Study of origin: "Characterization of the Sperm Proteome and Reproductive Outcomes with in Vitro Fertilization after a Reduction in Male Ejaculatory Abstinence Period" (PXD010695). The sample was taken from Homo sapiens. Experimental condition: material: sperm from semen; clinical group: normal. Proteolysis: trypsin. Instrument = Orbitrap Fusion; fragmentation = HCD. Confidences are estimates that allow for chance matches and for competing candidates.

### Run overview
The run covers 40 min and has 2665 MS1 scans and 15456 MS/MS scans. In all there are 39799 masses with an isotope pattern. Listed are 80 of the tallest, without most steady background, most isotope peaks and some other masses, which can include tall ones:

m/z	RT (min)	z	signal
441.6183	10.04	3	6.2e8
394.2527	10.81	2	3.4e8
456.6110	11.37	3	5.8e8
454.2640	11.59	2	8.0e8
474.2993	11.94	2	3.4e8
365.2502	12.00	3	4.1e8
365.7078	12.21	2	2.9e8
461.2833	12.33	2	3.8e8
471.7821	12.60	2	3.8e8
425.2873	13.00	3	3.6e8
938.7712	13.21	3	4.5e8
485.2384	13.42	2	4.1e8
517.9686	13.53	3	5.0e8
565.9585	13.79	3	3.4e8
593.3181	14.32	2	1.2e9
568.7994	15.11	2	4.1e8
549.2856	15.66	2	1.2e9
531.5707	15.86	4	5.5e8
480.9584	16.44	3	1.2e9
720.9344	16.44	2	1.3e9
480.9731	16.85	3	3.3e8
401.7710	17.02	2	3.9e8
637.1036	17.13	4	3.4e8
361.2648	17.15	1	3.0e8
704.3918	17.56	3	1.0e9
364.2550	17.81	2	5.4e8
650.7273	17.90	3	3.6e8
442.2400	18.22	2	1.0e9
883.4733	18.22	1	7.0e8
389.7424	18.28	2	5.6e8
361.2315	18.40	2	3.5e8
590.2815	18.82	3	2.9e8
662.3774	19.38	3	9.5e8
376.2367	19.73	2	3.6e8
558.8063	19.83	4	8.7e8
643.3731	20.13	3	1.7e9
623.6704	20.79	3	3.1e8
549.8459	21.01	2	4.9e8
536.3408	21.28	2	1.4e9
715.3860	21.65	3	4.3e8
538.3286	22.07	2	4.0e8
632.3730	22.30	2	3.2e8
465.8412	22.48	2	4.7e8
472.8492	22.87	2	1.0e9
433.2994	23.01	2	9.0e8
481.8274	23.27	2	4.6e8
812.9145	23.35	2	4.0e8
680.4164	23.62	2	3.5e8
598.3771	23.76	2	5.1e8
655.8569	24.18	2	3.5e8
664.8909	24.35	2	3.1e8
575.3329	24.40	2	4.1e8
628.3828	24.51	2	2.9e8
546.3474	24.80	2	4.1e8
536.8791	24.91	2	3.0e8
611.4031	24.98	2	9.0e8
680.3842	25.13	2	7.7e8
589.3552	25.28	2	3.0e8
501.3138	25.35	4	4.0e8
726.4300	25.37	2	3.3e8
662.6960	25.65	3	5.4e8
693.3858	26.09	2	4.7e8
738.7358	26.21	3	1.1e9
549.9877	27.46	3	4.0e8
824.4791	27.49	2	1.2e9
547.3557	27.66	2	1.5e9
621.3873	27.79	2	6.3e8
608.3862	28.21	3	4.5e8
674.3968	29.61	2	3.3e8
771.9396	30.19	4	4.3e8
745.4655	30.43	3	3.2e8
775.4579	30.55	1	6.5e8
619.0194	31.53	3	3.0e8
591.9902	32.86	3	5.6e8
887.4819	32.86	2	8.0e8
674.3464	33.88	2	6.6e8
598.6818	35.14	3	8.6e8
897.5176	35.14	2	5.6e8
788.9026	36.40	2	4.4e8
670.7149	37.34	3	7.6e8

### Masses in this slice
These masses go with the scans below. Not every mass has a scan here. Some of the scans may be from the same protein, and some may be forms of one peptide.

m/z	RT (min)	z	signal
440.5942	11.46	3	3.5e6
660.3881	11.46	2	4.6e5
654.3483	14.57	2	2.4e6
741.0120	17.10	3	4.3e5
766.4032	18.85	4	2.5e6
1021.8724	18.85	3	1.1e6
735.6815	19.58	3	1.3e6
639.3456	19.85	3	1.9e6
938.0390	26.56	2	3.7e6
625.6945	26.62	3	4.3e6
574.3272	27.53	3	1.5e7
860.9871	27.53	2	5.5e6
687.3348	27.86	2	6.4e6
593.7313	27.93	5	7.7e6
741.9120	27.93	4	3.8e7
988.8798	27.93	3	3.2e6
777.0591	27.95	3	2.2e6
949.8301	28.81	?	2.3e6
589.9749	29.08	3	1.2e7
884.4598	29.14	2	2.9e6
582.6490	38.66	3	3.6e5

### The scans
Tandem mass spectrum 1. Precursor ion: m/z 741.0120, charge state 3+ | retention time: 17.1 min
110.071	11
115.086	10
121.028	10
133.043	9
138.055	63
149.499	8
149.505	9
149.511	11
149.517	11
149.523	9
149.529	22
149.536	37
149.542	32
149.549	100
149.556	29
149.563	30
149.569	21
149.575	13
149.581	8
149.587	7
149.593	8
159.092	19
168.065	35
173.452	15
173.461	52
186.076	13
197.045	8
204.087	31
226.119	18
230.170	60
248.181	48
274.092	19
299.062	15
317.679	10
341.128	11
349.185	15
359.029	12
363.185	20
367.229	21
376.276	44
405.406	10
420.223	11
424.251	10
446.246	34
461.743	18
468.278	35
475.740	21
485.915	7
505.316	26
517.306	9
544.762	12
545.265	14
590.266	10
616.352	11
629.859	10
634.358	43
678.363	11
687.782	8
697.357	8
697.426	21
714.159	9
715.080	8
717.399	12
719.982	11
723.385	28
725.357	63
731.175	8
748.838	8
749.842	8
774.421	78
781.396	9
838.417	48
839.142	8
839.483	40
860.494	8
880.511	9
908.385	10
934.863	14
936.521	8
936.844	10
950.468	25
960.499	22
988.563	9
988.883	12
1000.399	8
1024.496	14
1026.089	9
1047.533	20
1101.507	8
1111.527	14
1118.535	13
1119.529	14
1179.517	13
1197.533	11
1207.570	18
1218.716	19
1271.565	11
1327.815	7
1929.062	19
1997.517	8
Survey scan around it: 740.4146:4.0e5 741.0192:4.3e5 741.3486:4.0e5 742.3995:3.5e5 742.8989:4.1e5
Assignment: (tmt)-HTPC(cam)PQC(cam)SWGM(ox)EEK(tmt)
Conf.: 99%
Annotation:
110.07,immonium H
133.04,immonium C(cam)
159.09,immonium W
230.17,whole tag
317.68,y3²⁺
363.19,b4²⁺
367.23,b1
376.28,y1
468.28,b2
475.74,b6²⁺
505.32,y2
590.27,b8-H2O²⁺
616.35,y3-H2O
634.36,y3
717.40,y4-CH4SO
725.36,b4
748.84,y10²⁺
774.42,y5-CH4SO
781.40,y4
838.42,y5
950.47,b6
960.50,y6-CH4SO
1024.50,y6
1047.53,y7-CH4SO
1111.53,y7
1179.52,b8-H2O
1197.53,b8
1271.57,y8

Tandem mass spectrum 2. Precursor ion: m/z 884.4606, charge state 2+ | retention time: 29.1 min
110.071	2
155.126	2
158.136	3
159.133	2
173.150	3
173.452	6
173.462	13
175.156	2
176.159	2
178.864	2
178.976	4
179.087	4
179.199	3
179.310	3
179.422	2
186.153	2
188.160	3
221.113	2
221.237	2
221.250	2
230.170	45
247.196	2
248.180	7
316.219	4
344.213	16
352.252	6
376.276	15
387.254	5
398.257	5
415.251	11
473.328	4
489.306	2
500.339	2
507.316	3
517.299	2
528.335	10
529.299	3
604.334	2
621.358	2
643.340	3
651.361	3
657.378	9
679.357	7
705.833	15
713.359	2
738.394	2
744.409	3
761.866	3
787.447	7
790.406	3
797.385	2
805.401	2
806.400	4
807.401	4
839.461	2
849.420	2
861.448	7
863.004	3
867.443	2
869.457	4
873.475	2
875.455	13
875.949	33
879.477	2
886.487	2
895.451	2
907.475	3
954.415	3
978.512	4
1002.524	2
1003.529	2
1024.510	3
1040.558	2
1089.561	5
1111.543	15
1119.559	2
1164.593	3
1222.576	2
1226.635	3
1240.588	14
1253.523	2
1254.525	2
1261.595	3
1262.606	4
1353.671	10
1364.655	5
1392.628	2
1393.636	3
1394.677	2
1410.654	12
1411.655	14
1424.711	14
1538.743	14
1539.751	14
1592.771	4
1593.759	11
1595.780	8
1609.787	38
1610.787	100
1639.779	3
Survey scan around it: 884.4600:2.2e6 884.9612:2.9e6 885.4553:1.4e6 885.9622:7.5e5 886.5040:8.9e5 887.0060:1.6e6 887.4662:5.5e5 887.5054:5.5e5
Assignment: unidentified

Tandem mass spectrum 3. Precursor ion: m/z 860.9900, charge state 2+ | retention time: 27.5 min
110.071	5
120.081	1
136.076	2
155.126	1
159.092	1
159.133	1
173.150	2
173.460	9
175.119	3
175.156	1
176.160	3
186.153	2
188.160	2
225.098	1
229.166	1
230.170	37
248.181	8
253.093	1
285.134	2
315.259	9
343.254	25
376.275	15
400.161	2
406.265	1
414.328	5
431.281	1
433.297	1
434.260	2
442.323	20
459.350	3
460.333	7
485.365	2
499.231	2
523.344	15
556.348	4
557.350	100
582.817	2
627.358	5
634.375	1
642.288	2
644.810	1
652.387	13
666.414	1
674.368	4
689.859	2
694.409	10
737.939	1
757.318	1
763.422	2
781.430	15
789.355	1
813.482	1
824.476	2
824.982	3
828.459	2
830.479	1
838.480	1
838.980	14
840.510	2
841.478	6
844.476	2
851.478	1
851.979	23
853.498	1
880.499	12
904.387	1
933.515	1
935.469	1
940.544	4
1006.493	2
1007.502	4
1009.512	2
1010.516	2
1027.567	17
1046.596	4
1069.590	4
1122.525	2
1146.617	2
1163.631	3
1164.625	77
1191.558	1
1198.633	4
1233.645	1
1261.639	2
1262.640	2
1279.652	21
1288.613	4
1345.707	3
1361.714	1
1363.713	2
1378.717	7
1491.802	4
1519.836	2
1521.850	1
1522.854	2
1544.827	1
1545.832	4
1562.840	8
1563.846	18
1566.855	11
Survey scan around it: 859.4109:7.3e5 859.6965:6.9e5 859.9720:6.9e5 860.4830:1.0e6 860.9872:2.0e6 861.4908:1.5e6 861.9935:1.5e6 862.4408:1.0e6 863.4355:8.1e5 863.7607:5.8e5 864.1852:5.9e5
Assignment: (tmt)-LVN(deam)HFVEEFK(tmt)
Conf.: 99%
Annotation:
110.07,immonium H
120.08,immonium F
225.10,internal N(deam)H-CO
230.17,whole tag
253.09,internal N(deam)H
285.13,internal HF
315.26,a1
343.25,b1
376.28,y1
400.16,internal N(deam)HF
414.33,a2
442.32,b2
499.23,internal VN(deam)HF
523.34,y2
557.35,b3
582.82,y7²⁺
634.38,y3-H2O
652.39,y3
666.41,a4
689.86,y9²⁺
694.41,b4
763.42,y4-H2O
781.43,y4
813.48,a5
841.48,b5
851.98,p-H2O²⁺
880.50,y5
940.54,b6
1027.57,y6
1069.59,b7
1146.62,y7-H2O
1164.63,y7
1198.63,b8
1261.64,y8-H2O
1262.64,y8-H2O isotope
1279.65,y8
1345.71,b9
1378.72,y9

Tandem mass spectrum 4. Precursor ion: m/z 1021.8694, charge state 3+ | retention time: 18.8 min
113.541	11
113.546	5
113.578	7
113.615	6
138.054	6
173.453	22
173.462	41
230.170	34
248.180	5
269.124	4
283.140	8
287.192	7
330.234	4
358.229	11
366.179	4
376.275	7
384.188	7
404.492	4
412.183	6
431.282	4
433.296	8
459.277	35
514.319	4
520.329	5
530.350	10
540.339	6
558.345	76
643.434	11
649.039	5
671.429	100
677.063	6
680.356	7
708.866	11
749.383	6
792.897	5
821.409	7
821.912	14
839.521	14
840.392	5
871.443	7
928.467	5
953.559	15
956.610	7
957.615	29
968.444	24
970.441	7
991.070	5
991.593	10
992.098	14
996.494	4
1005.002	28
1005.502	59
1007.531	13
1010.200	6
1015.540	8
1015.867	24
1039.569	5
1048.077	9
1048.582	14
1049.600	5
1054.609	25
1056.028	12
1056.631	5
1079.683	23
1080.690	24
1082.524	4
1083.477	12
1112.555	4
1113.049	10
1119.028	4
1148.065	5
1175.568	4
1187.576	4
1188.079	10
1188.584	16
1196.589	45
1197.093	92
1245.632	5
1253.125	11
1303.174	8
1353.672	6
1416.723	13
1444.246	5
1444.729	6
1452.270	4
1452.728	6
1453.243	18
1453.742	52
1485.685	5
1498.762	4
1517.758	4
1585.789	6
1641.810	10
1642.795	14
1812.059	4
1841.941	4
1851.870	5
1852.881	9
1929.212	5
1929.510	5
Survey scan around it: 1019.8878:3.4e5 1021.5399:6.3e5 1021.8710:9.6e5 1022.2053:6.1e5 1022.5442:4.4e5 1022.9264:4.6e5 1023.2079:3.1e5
Assignment: (tmt)-GATVLPANTPGNVGSGK(tmt)DQC(cam)C(cam)SGK(tmt) via the M+1 peak
Conf.: 75%
Alternatives: (tmt)-GATVLPANTPGN(deam)VGSGK(tmt)DQC(cam)C(cam)SGK(tmt) 10%; another sequence or form 15%
Annotation (best match):
230.17,whole tag
269.12,internal PGN
283.14,internal PAN
287.19,b1
330.23,a2
358.23,b2
376.28,y1
384.19,internal PANT
412.18,y5-NH3²⁺
431.28,a3
433.30,y2
459.28,b3
520.33,y3
530.35,a4
540.34,b4-H2O
558.35,b4
643.43,a5
671.43,b5
680.36,y4
749.38,y9²⁺
792.90,y10²⁺
821.41,y11²⁺
821.91,y11²⁺ isotope
839.52,b7
840.39,y5
953.56,b8
968.44,y6
996.49,y15-NH3²⁺
1005.00,y15²⁺
1005.50,y15²⁺ isotope
1015.54,p-H2O³⁺
1015.87,p-NH3³⁺
1039.57,b18-NH3²⁺
1048.08,b18²⁺
1048.58,b18²⁺ isotope
1054.61,b9
1083.48,y7
1112.56,y17²⁺
1113.05,y17²⁺ isotope
1148.07,y18²⁺
1187.58,y19-H2O²⁺
1188.08,y19-NH3²⁺
1188.58,y19-NH3²⁺ isotope
1196.59,y19²⁺
1197.09,y19²⁺ isotope
1253.13,y20²⁺
1641.81,y11

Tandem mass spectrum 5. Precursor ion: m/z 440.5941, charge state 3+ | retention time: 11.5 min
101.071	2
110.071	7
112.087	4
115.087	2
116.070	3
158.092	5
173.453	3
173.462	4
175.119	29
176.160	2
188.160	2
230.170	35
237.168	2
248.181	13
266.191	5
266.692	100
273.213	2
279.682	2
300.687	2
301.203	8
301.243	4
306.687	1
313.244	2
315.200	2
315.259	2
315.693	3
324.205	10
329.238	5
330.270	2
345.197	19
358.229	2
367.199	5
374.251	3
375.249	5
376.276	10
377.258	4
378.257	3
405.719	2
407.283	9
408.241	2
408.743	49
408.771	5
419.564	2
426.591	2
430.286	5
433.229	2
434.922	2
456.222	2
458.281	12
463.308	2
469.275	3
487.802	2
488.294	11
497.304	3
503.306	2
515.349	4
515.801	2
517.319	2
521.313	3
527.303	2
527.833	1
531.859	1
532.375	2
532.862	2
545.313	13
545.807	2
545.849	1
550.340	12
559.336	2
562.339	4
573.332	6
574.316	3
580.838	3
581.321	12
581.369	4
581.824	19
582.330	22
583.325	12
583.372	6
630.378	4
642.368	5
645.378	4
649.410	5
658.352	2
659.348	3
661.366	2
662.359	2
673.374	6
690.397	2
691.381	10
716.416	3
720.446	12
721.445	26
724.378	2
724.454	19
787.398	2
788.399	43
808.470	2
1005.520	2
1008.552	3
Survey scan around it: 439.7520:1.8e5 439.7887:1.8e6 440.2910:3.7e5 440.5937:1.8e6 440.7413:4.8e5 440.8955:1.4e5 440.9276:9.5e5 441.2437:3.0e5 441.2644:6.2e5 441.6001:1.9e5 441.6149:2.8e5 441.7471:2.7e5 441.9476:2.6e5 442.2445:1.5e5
Assignment: (tmt)-DISQN(deam)K(tmt)R
Conf.: 99%
Annotation:
101.07,immonium Q
112.09,immonium R-NH3
158.09,y1-NH3
175.12,y1
230.17,whole tag
266.69,y2²⁺
315.69,y3-NH3²⁺
324.21,y3²⁺
345.20,b1
430.29,a2
434.92,p-NH3³⁺
458.28,b2
488.29,y6²⁺
515.35,y2-NH3
517.32,a3
527.30,b3-H2O
532.38,y2
545.31,b3
573.33,b6²⁺
630.38,y3-NH3
645.38,a4
673.37,b4
788.40,b5

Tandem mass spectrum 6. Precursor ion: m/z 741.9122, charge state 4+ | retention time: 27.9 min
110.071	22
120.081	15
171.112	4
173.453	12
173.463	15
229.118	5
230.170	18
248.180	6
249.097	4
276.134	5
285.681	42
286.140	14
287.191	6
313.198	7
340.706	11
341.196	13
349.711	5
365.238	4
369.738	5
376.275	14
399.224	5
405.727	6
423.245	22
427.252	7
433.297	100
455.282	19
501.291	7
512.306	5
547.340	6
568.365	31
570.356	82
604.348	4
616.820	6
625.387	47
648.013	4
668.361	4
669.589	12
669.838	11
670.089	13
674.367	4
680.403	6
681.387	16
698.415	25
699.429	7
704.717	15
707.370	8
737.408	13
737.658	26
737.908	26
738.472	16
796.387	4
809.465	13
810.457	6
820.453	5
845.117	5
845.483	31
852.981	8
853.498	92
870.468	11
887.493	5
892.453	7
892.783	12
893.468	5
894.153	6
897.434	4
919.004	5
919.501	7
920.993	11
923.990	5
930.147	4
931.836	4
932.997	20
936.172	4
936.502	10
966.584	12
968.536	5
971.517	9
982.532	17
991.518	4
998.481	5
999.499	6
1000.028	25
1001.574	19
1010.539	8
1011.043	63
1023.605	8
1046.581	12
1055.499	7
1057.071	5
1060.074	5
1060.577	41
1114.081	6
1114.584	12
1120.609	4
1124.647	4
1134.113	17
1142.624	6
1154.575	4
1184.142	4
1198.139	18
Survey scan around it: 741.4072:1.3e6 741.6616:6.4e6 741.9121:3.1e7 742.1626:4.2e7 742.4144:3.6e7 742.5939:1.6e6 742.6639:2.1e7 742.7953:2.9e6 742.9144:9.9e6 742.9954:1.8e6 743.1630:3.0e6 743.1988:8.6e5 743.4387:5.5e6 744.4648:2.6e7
Assignment: (ac)-AK(tmt)AAAIGIDLGTTYSC(cam)VGVFQHGK(tmt)
Conf.: 90%
Annotation:
110.07,immonium H
120.08,immonium F
171.11,internal IG
229.12,internal ID
230.17,whole tag
276.13,internal FQ
285.68,y3²⁺
286.14,internal GID
341.20,y4-NH3²⁺
349.71,y4²⁺
376.28,y1
399.22,internal IGID
423.25,y5²⁺
433.30,y2
501.29,y7²⁺
570.36,y3
674.37,y10²⁺
680.40,y4-H2O
681.39,y4-NH3
698.42,y4
737.41,p-H2O⁴⁺
737.66,p-NH3⁴⁺
737.91,p-NH3⁴⁺ isotope
809.47,b14²⁺
845.48,y5
852.98,b15²⁺
923.99,b16-H2O²⁺
933.00,b16²⁺
982.53,b17²⁺
999.50,y16²⁺
1001.57,y7
1011.04,b18²⁺
1060.58,b19²⁺
1134.11,b20²⁺
1198.14,b21²⁺

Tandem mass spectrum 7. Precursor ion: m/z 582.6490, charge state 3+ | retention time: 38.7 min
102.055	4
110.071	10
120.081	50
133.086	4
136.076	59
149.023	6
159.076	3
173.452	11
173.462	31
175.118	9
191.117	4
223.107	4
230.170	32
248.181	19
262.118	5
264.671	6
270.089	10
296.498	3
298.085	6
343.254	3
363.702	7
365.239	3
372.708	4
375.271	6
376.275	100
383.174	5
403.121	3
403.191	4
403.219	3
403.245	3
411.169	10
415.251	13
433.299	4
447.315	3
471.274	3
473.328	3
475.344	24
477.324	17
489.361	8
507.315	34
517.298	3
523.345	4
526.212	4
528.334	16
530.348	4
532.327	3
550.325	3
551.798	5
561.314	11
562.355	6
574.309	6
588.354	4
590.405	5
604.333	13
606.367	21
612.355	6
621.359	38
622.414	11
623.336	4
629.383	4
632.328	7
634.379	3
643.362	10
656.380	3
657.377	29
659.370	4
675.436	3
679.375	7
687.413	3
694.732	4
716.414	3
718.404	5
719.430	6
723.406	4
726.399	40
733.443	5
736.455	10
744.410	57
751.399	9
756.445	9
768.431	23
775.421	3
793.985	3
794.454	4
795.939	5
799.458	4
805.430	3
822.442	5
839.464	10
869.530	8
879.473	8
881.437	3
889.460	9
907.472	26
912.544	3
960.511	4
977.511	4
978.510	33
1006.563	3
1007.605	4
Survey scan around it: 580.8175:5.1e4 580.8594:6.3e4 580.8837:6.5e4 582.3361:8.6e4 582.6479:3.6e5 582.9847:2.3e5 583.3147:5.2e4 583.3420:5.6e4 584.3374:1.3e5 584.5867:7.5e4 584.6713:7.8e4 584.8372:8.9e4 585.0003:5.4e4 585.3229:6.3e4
Assignment: (tmt)-NALESYAFNMK(tmt)
Conf.: 99%
Annotation:
102.06,immonium E
120.08,immonium F
136.08,immonium Y
230.17,whole tag
262.12,internal FN
376.28,y1
415.25,b2
507.32,y2
528.33,b3
604.33,y3-NH3
621.36,y3
629.38,a4
657.38,b4
716.41,a5
726.40,b5-H2O
744.41,b5
751.40,y4-NH3
768.43,y4
822.44,y5-NH3
839.46,y5
879.47,a6
889.46,b6-H2O
907.47,b6
978.51,b7

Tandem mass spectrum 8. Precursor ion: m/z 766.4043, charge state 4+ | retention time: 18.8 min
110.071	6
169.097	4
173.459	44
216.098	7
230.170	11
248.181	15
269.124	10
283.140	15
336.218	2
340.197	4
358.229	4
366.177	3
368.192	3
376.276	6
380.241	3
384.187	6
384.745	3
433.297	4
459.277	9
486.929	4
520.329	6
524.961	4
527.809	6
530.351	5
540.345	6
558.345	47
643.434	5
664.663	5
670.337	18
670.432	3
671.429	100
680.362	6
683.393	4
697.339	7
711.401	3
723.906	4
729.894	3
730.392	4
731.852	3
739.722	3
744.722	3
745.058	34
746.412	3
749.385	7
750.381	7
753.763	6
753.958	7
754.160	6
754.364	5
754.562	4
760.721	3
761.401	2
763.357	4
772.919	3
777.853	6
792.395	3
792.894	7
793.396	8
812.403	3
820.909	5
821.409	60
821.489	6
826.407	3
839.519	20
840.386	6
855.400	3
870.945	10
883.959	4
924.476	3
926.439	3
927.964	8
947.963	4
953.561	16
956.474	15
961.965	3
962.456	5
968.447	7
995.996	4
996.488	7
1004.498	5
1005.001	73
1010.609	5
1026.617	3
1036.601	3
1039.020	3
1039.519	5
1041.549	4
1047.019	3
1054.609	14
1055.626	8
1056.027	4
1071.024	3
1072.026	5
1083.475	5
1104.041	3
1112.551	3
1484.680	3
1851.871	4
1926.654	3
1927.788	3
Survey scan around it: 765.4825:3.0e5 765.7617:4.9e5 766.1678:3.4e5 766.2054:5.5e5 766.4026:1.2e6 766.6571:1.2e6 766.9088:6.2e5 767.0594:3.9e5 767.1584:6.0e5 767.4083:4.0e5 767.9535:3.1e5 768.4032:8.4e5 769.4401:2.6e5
Assignment: (tmt)-GATVLPANTPGNVGSGK(tmt)DQC(cam)C(cam)SGK(tmt)
Conf.: 99%
Annotation:
169.10,internal PA
216.10,internal NT
230.17,whole tag
269.12,internal PGN
283.14,internal PAN
358.23,b2
368.19,internal PGNV
376.28,y1
384.19,internal PANT
433.30,y2
459.28,b3
520.33,y3
530.35,a4
558.35,b4
643.43,a5
670.34,y15³⁺
671.43,b5
680.36,y4
749.39,y9²⁺
792.89,y10²⁺
793.40,y10²⁺ isotope
812.40,y11-H2O²⁺
821.41,y11²⁺
839.52,b7
840.39,y5
870.95,y12²⁺
927.96,y13²⁺
947.96,y14-NH3²⁺
953.56,b8
956.47,y14²⁺
968.45,y6
996.00,y15-H2O²⁺
996.49,y15-NH3²⁺
1005.00,y15²⁺
1026.62,a9
1036.60,b9-H2O
1047.02,y16-NH3²⁺
1054.61,b9
1083.48,y7
1104.04,y17-NH3²⁺
1112.55,y17²⁺

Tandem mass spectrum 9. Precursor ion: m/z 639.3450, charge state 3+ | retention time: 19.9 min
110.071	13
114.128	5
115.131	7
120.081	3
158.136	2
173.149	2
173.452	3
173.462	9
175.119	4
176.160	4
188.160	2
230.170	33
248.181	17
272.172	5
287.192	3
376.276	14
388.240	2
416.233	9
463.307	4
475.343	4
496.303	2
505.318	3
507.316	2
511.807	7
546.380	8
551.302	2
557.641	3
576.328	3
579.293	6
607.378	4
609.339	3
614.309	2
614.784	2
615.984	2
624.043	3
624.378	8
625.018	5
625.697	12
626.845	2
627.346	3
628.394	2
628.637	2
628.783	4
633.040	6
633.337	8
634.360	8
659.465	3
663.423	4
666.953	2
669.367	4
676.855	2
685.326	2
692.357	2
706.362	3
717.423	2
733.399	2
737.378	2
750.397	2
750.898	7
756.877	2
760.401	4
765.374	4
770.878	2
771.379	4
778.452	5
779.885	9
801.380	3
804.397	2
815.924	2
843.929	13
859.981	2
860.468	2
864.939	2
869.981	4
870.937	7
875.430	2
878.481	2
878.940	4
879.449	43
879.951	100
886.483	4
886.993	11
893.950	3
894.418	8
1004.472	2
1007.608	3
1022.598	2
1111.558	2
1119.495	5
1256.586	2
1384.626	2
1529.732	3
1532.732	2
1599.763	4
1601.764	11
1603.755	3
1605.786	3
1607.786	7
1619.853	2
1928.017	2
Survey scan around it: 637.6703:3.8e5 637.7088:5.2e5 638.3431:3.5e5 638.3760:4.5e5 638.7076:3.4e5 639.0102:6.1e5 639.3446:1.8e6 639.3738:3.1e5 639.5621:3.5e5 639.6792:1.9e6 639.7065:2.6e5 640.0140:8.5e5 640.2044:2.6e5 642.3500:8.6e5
Assignment: (tmt)-GEYWEC(cam)K(tmt)EK(tmt)
Conf.: 90%
Annotation:
230.17,whole tag
287.19,b1
376.28,y1
388.24,a2
416.23,b2
505.32,y2
511.81,y4²⁺
551.30,a3
576.33,y5²⁺
579.29,b3
633.34,p-H2O³⁺
669.37,y6²⁺
706.36,b7²⁺
737.38,a4
750.90,y7²⁺
765.37,b4
770.88,b8²⁺
771.38,b8²⁺ isotope
894.42,b5
1022.60,y4

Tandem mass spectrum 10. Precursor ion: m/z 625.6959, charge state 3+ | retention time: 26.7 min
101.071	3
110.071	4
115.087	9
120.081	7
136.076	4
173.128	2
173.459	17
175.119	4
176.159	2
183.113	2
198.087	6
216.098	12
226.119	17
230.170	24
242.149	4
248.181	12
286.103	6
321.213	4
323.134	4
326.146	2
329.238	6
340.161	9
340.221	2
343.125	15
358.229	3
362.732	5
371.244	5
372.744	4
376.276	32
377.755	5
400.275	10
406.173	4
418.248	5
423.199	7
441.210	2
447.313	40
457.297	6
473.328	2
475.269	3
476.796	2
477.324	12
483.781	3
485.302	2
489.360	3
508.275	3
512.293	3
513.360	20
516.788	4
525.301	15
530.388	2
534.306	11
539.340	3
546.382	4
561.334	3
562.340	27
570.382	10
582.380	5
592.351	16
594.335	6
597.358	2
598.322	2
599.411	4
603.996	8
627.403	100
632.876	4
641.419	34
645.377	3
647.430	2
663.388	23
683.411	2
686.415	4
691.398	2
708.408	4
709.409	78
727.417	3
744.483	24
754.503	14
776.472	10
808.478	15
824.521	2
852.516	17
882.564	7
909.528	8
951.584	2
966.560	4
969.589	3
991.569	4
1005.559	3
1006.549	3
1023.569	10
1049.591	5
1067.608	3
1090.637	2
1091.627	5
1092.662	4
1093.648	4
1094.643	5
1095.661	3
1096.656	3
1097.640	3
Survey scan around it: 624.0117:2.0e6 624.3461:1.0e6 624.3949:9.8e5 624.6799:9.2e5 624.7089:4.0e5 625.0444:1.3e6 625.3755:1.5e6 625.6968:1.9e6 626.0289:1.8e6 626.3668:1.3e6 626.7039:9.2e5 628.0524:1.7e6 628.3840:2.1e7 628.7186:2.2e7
Assignment: (tmt)-VALNPQNTVFDAK(tmt)
Conf.: 99%
Annotation:
101.07,immonium Q
120.08,immonium F
198.09,internal NT-H2O
216.10,internal NT
226.12,internal PQ
230.17,whole tag
329.24,b1
340.16,internal NPQ
376.28,y1
400.28,b2
441.21,internal PQNT
447.31,y2
512.29,y7²⁺
513.36,b3
562.34,y3
599.41,a4
627.40,b4
691.40,y4-H2O
709.41,y4
808.48,y5
824.52,a6
852.52,b6
909.53,y6
966.56,b7
1005.56,y7-H2O
1006.55,y7-NH3
1023.57,y7
1049.59,b8-H2O
1067.61,b8

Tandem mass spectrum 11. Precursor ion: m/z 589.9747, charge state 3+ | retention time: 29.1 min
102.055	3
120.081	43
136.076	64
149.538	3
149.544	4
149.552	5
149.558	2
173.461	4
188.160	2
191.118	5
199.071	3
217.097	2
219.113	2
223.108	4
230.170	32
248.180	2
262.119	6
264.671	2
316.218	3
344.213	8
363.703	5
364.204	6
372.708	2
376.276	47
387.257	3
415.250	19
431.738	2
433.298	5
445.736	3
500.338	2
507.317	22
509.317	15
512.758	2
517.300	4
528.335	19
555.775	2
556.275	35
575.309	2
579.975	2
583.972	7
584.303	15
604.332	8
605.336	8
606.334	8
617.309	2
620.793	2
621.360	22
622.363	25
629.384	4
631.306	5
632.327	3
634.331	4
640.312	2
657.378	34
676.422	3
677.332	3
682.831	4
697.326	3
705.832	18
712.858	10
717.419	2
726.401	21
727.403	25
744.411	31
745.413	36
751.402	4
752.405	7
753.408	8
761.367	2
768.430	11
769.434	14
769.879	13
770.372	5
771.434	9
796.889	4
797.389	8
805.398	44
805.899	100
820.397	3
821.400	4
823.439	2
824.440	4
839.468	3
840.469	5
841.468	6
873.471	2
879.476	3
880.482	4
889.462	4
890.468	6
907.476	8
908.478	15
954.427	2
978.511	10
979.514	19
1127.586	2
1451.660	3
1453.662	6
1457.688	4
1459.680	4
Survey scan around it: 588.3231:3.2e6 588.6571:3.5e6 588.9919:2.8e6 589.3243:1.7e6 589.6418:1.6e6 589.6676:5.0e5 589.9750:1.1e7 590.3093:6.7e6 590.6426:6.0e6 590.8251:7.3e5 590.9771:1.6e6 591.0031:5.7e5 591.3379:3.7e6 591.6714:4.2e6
Assignment: unknown

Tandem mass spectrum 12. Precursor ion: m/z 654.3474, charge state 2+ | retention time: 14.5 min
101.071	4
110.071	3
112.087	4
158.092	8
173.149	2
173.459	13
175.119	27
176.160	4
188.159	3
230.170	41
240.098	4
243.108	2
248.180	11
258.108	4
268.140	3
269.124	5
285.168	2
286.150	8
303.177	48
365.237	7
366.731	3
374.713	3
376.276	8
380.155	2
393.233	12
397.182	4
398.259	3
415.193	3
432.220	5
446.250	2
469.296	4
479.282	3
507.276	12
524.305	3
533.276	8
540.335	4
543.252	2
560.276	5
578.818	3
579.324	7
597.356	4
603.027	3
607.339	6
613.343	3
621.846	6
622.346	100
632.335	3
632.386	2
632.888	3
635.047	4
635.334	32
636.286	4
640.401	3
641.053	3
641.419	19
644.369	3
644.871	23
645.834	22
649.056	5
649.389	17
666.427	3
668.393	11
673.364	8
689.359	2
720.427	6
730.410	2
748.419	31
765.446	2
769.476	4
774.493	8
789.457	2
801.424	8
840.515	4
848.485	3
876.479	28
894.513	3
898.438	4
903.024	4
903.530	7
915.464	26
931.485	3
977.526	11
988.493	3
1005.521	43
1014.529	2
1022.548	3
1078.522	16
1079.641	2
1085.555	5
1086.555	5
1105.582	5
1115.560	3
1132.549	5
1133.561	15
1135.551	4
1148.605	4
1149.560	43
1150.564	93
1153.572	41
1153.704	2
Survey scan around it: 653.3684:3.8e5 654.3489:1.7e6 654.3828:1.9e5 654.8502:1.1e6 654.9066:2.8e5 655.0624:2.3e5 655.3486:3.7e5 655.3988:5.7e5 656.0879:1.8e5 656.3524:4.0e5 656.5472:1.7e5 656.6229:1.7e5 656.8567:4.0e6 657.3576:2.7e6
Assignment: (tmt)-YNQLQEQR
Conf.: 99%
Annotation:
101.07,immonium Q
112.09,immonium R-NH3
158.09,y1-NH3
175.12,y1
230.17,whole tag
285.17,y2-H2O
286.15,y2-NH3
303.18,y2
365.24,a1
393.23,b1
415.19,y3-NH3
432.22,y3
479.28,a2
507.28,b2
543.25,y4-NH3
560.28,y4
607.34,a3
635.33,b3
645.83,p-NH3²⁺
673.36,y5
720.43,a4
730.41,b4-H2O
748.42,b4
801.42,y6
848.49,a5
876.48,b5
898.44,y7-NH3
915.46,y7
977.53,a6
988.49,b6-NH3
1005.52,b6
1115.56,b7-H2O

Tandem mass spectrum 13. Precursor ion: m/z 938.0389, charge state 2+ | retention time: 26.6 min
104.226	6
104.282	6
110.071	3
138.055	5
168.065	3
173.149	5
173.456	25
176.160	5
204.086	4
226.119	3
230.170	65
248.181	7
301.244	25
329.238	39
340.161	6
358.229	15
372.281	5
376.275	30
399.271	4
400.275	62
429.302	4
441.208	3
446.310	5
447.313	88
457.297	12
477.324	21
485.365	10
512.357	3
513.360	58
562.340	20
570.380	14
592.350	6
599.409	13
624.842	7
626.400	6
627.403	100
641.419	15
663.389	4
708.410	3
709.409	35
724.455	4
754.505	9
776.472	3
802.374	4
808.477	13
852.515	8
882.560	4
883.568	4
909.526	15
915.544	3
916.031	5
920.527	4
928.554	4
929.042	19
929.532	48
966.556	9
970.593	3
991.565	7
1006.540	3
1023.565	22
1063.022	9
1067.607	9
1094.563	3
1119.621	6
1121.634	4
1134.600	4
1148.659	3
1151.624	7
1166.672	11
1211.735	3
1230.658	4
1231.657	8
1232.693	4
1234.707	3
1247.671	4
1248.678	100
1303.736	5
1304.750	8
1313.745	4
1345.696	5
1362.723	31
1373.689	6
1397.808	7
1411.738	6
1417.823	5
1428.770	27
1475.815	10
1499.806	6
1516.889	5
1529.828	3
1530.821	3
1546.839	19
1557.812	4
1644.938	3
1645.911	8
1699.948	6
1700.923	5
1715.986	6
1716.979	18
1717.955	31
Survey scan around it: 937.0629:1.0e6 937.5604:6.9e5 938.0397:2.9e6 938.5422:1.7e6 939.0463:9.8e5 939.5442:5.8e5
The same neutral mass as scan 10, in a different charge state and at about the same time. Recurring here: that scan's b8, y1, y2, y3, y4, y5, y6 and y7.
Assignment: (tmt)-VALNPQNTVFDAK(tmt)
Conf.: 99%
Annotation:
226.12,internal PQ
230.17,whole tag
301.24,a1
329.24,b1
340.16,internal NPQ
372.28,a2
376.28,y1
400.28,b2
429.30,y2-H2O
441.21,internal PQNT
447.31,y2
485.37,a3
513.36,b3
562.34,y3
599.41,a4
624.84,y9²⁺
627.40,b4
709.41,y4
724.46,b5
808.48,y5
852.52,b6
909.53,y6
929.04,p-H2O²⁺
929.53,p-NH3²⁺
966.56,b7
1006.54,y7-NH3
1023.57,y7
1067.61,b8
1134.60,y8-NH3
1148.66,b9-H2O
1151.62,y8
1166.67,b9
1230.66,y9-H2O
1231.66,y9-NH3
1248.68,y9
1313.75,b10
1345.70,y10-NH3
1362.72,y10
1411.74,b11-NH3
1428.77,b11
1475.82,y11
1499.81,b12
1529.83,y12-NH3
1530.82,y12-NH3 isotope
1546.84,y12

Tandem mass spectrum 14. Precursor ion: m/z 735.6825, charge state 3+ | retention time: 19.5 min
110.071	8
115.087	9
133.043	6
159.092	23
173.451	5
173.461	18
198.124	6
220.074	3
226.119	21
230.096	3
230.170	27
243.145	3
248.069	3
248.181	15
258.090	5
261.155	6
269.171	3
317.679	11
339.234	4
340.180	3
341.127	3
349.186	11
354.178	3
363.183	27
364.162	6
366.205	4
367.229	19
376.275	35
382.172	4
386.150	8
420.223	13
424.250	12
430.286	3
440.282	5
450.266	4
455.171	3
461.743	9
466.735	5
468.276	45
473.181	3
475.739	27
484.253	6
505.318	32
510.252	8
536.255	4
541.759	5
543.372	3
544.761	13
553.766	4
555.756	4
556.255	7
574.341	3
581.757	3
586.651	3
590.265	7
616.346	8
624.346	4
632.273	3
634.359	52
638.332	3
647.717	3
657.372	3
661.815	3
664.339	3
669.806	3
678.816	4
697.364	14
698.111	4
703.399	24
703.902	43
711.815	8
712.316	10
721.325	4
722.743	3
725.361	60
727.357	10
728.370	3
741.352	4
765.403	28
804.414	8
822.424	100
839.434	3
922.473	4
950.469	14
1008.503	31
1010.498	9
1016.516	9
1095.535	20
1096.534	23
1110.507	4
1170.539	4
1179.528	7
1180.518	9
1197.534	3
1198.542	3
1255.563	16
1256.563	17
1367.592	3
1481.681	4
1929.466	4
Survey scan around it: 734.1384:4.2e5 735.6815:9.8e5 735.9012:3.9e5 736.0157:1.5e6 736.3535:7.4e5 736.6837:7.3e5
Compared with scan 1, the neutral mass is about 15.99 Da lighter. The peaks in common include scan 1's b4, b4²⁺, b6, b6²⁺, b8, y1, y2 and y3. Shifted by that mass: scan 1's y4 to 765.40, y6 to 1008.50, y7 to 1095.54, y8 to 1255.56.
Assignment: (tmt)-HTPC(cam)PQC(cam)SWGMEEK(tmt)
Conf.: 99%
Annotation:
110.07,immonium H
133.04,immonium C(cam)
159.09,immonium W
198.12,internal PQ-CO
220.07,internal C(cam)S-CO
226.12,internal PQ
230.10,internal PC(cam)-CO
230.17,whole tag
248.07,internal C(cam)S
258.09,internal PC(cam)
339.23,a1
354.18,b4-H2O²⁺
363.18,b4²⁺
367.23,b1
376.28,y1
386.15,internal C(cam)PQ
440.28,a2
450.27,b2-H2O
466.74,b6-H2O²⁺
468.28,b2
473.18,internal PQC(cam)S
475.74,b6²⁺
505.32,y2
555.76,b7²⁺
590.27,b8-H2O²⁺
616.35,y3-H2O
634.36,y3
697.36,a4
711.82,b10-H2O²⁺
712.32,b10-H2O²⁺ isotope
725.36,b4
765.40,y4
922.47,a6
950.47,b6
1008.50,y6
1095.54,y7
1096.53,y7 isotope
1110.51,b7
1179.53,b8-H2O
1197.53,b8
1198.54,b8 isotope
1255.56,y8
1256.56,y8 isotope

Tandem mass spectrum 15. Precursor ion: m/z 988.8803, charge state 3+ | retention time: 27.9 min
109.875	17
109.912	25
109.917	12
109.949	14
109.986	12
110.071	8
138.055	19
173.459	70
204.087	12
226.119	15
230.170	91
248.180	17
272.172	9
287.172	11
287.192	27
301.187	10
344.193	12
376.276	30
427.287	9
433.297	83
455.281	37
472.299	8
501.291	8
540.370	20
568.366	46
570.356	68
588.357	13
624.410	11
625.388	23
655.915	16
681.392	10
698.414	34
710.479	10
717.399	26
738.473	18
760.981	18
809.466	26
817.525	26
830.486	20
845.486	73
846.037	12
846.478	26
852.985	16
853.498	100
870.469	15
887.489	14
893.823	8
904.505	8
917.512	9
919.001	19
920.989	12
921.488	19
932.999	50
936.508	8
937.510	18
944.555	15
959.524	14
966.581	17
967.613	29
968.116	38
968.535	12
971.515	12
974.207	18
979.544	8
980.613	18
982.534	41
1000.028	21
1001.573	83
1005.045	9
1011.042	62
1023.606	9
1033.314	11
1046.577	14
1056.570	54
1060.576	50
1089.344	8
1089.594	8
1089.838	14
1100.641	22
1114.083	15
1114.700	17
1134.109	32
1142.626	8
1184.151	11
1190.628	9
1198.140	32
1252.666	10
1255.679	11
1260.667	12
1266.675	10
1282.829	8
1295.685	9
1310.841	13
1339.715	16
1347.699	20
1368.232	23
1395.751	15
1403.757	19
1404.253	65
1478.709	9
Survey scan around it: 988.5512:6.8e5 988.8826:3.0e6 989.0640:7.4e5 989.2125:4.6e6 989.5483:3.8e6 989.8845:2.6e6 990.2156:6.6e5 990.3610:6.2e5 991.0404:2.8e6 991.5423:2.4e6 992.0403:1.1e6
Same neutral mass as scan 6, at another charge and at about the same time. Recurring here: that scan's b21²⁺, y1, y2, y3, y4, y5, y7 and y7²⁺.
Assignment: (ac)-AK(tmt)AAAIGIDLGTTYSC(cam)VGVFQHGK(tmt)
Conf.: 90%
Annotation:
110.07,immonium H
230.17,whole tag
376.28,y1
433.30,y2
501.29,y7²⁺
570.36,y3
681.39,y4-NH3
698.41,y4
809.47,b14²⁺
845.49,y5
852.99,b15²⁺
933.00,b16²⁺
944.56,y6
967.61,b8
982.53,b17²⁺
1001.57,y7
1011.04,b18²⁺
1060.58,b19²⁺
1100.64,y8
1134.11,b20²⁺
1198.14,b21²⁺
1260.67,y9
1266.68,b22²⁺
1347.70,y10

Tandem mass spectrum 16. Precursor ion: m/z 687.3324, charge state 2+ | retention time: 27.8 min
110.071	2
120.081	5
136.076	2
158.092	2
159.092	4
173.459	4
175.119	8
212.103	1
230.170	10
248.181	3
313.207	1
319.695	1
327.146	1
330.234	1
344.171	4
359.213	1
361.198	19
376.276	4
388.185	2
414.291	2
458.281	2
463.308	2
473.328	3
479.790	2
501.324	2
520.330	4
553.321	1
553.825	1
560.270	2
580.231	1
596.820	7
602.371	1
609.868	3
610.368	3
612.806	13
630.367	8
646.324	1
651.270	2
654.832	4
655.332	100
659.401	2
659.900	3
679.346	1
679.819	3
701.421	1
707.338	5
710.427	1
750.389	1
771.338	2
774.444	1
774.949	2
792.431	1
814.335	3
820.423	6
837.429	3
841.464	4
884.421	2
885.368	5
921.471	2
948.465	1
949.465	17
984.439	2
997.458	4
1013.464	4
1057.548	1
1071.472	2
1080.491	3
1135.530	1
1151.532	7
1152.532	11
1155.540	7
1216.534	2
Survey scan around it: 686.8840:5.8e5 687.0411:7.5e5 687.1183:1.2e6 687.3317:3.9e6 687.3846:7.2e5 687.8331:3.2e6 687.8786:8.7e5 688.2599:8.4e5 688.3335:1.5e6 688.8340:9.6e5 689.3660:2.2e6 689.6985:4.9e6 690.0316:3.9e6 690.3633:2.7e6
Assignment: (tmt)-M(ox)C(cam)SFLEWR
Conf.: 99%
Annotation:
120.08,immonium F
158.09,y1-NH3
159.09,immonium W
175.12,y1
230.17,whole tag
344.17,y2-NH3
361.20,y2
560.27,b3-CH4SO
655.33,p-CH4SO²⁺
707.34,b4-CH4SO
750.39,y5
771.34,b4
820.42,b5-CH4SO
837.43,y6
884.42,b5
949.47,b6-CH4SO
997.46,y7
1013.46,b6

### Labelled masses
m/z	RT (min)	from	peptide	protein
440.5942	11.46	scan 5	(tmt)-DISQN(deam)K(tmt)R	HSPA1A (or a close relative)
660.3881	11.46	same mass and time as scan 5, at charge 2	(tmt)-DISQN(deam)K(tmt)R	HSPA1A (or a close relative)
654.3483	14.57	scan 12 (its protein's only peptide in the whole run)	(tmt)-YNQLQEQR	TSC1 (rests on one peptide)
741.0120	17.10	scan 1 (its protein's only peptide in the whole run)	(tmt)-HTPC(cam)PQC(cam)SWGM(ox)EEK(tmt)	ETNK2 (rests on one peptide)
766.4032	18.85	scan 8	(tmt)-GATVLPANTPGNVGSGK(tmt)DQC(cam)C(cam)SGK(tmt)	OSBP
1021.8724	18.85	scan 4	(tmt)-GATVLPANTPGNVGSGK(tmt)DQC(cam)C(cam)SGK(tmt) via the M+1 peak (uncertain)	OSBP
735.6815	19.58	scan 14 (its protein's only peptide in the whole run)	(tmt)-HTPC(cam)PQC(cam)SWGMEEK(tmt)	ETNK2 (rests on one peptide)
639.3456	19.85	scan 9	(tmt)-GEYWEC(cam)K(tmt)EK(tmt)	OSBP
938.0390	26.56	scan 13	(tmt)-VALNPQNTVFDAK(tmt)	HSPA1A
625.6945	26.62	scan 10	(tmt)-VALNPQNTVFDAK(tmt)	HSPA1A
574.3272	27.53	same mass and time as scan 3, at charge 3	(tmt)-LVN(deam)HFVEEFK(tmt)	HSPA1A
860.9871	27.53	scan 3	(tmt)-LVN(deam)HFVEEFK(tmt)	HSPA1A
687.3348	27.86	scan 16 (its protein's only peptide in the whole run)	(tmt)-M(ox)C(cam)SFLEWR	AP1S2 (or a close relative) (rests on one peptide)
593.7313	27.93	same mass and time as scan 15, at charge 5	(ac)-AK(tmt)AAAIGIDLGTTYSC(cam)VGVFQHGK(tmt)	HSPA1A
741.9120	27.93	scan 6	(ac)-AK(tmt)AAAIGIDLGTTYSC(cam)VGVFQHGK(tmt)	HSPA1A
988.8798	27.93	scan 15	(ac)-AK(tmt)AAAIGIDLGTTYSC(cam)VGVFQHGK(tmt)	HSPA1A
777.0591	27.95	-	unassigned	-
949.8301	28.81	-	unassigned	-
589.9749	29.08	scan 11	unassigned	-
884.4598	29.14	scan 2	unassigned	-
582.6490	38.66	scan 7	(tmt)-NALESYAFNMK(tmt)	HSPA1A (or a close relative)

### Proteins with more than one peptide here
- Scans 3, 5, 6, 7, 10, 13 and 15: 5 peptides of Heat shock 70 kDa protein 1A (HSPA1A, P0DMV8). These scans cover residues 2-25, 59-71, 237-246, 252-258 and 540-550 of its 641 residues. 2 of the peptides could also come from a close relative.
- Scans 4, 8 and 9: 2 peptides of Oxysterol-binding protein 1 (OSBP, P22059). These scans cover residues 324-347 and 789-797 of its 807 residues.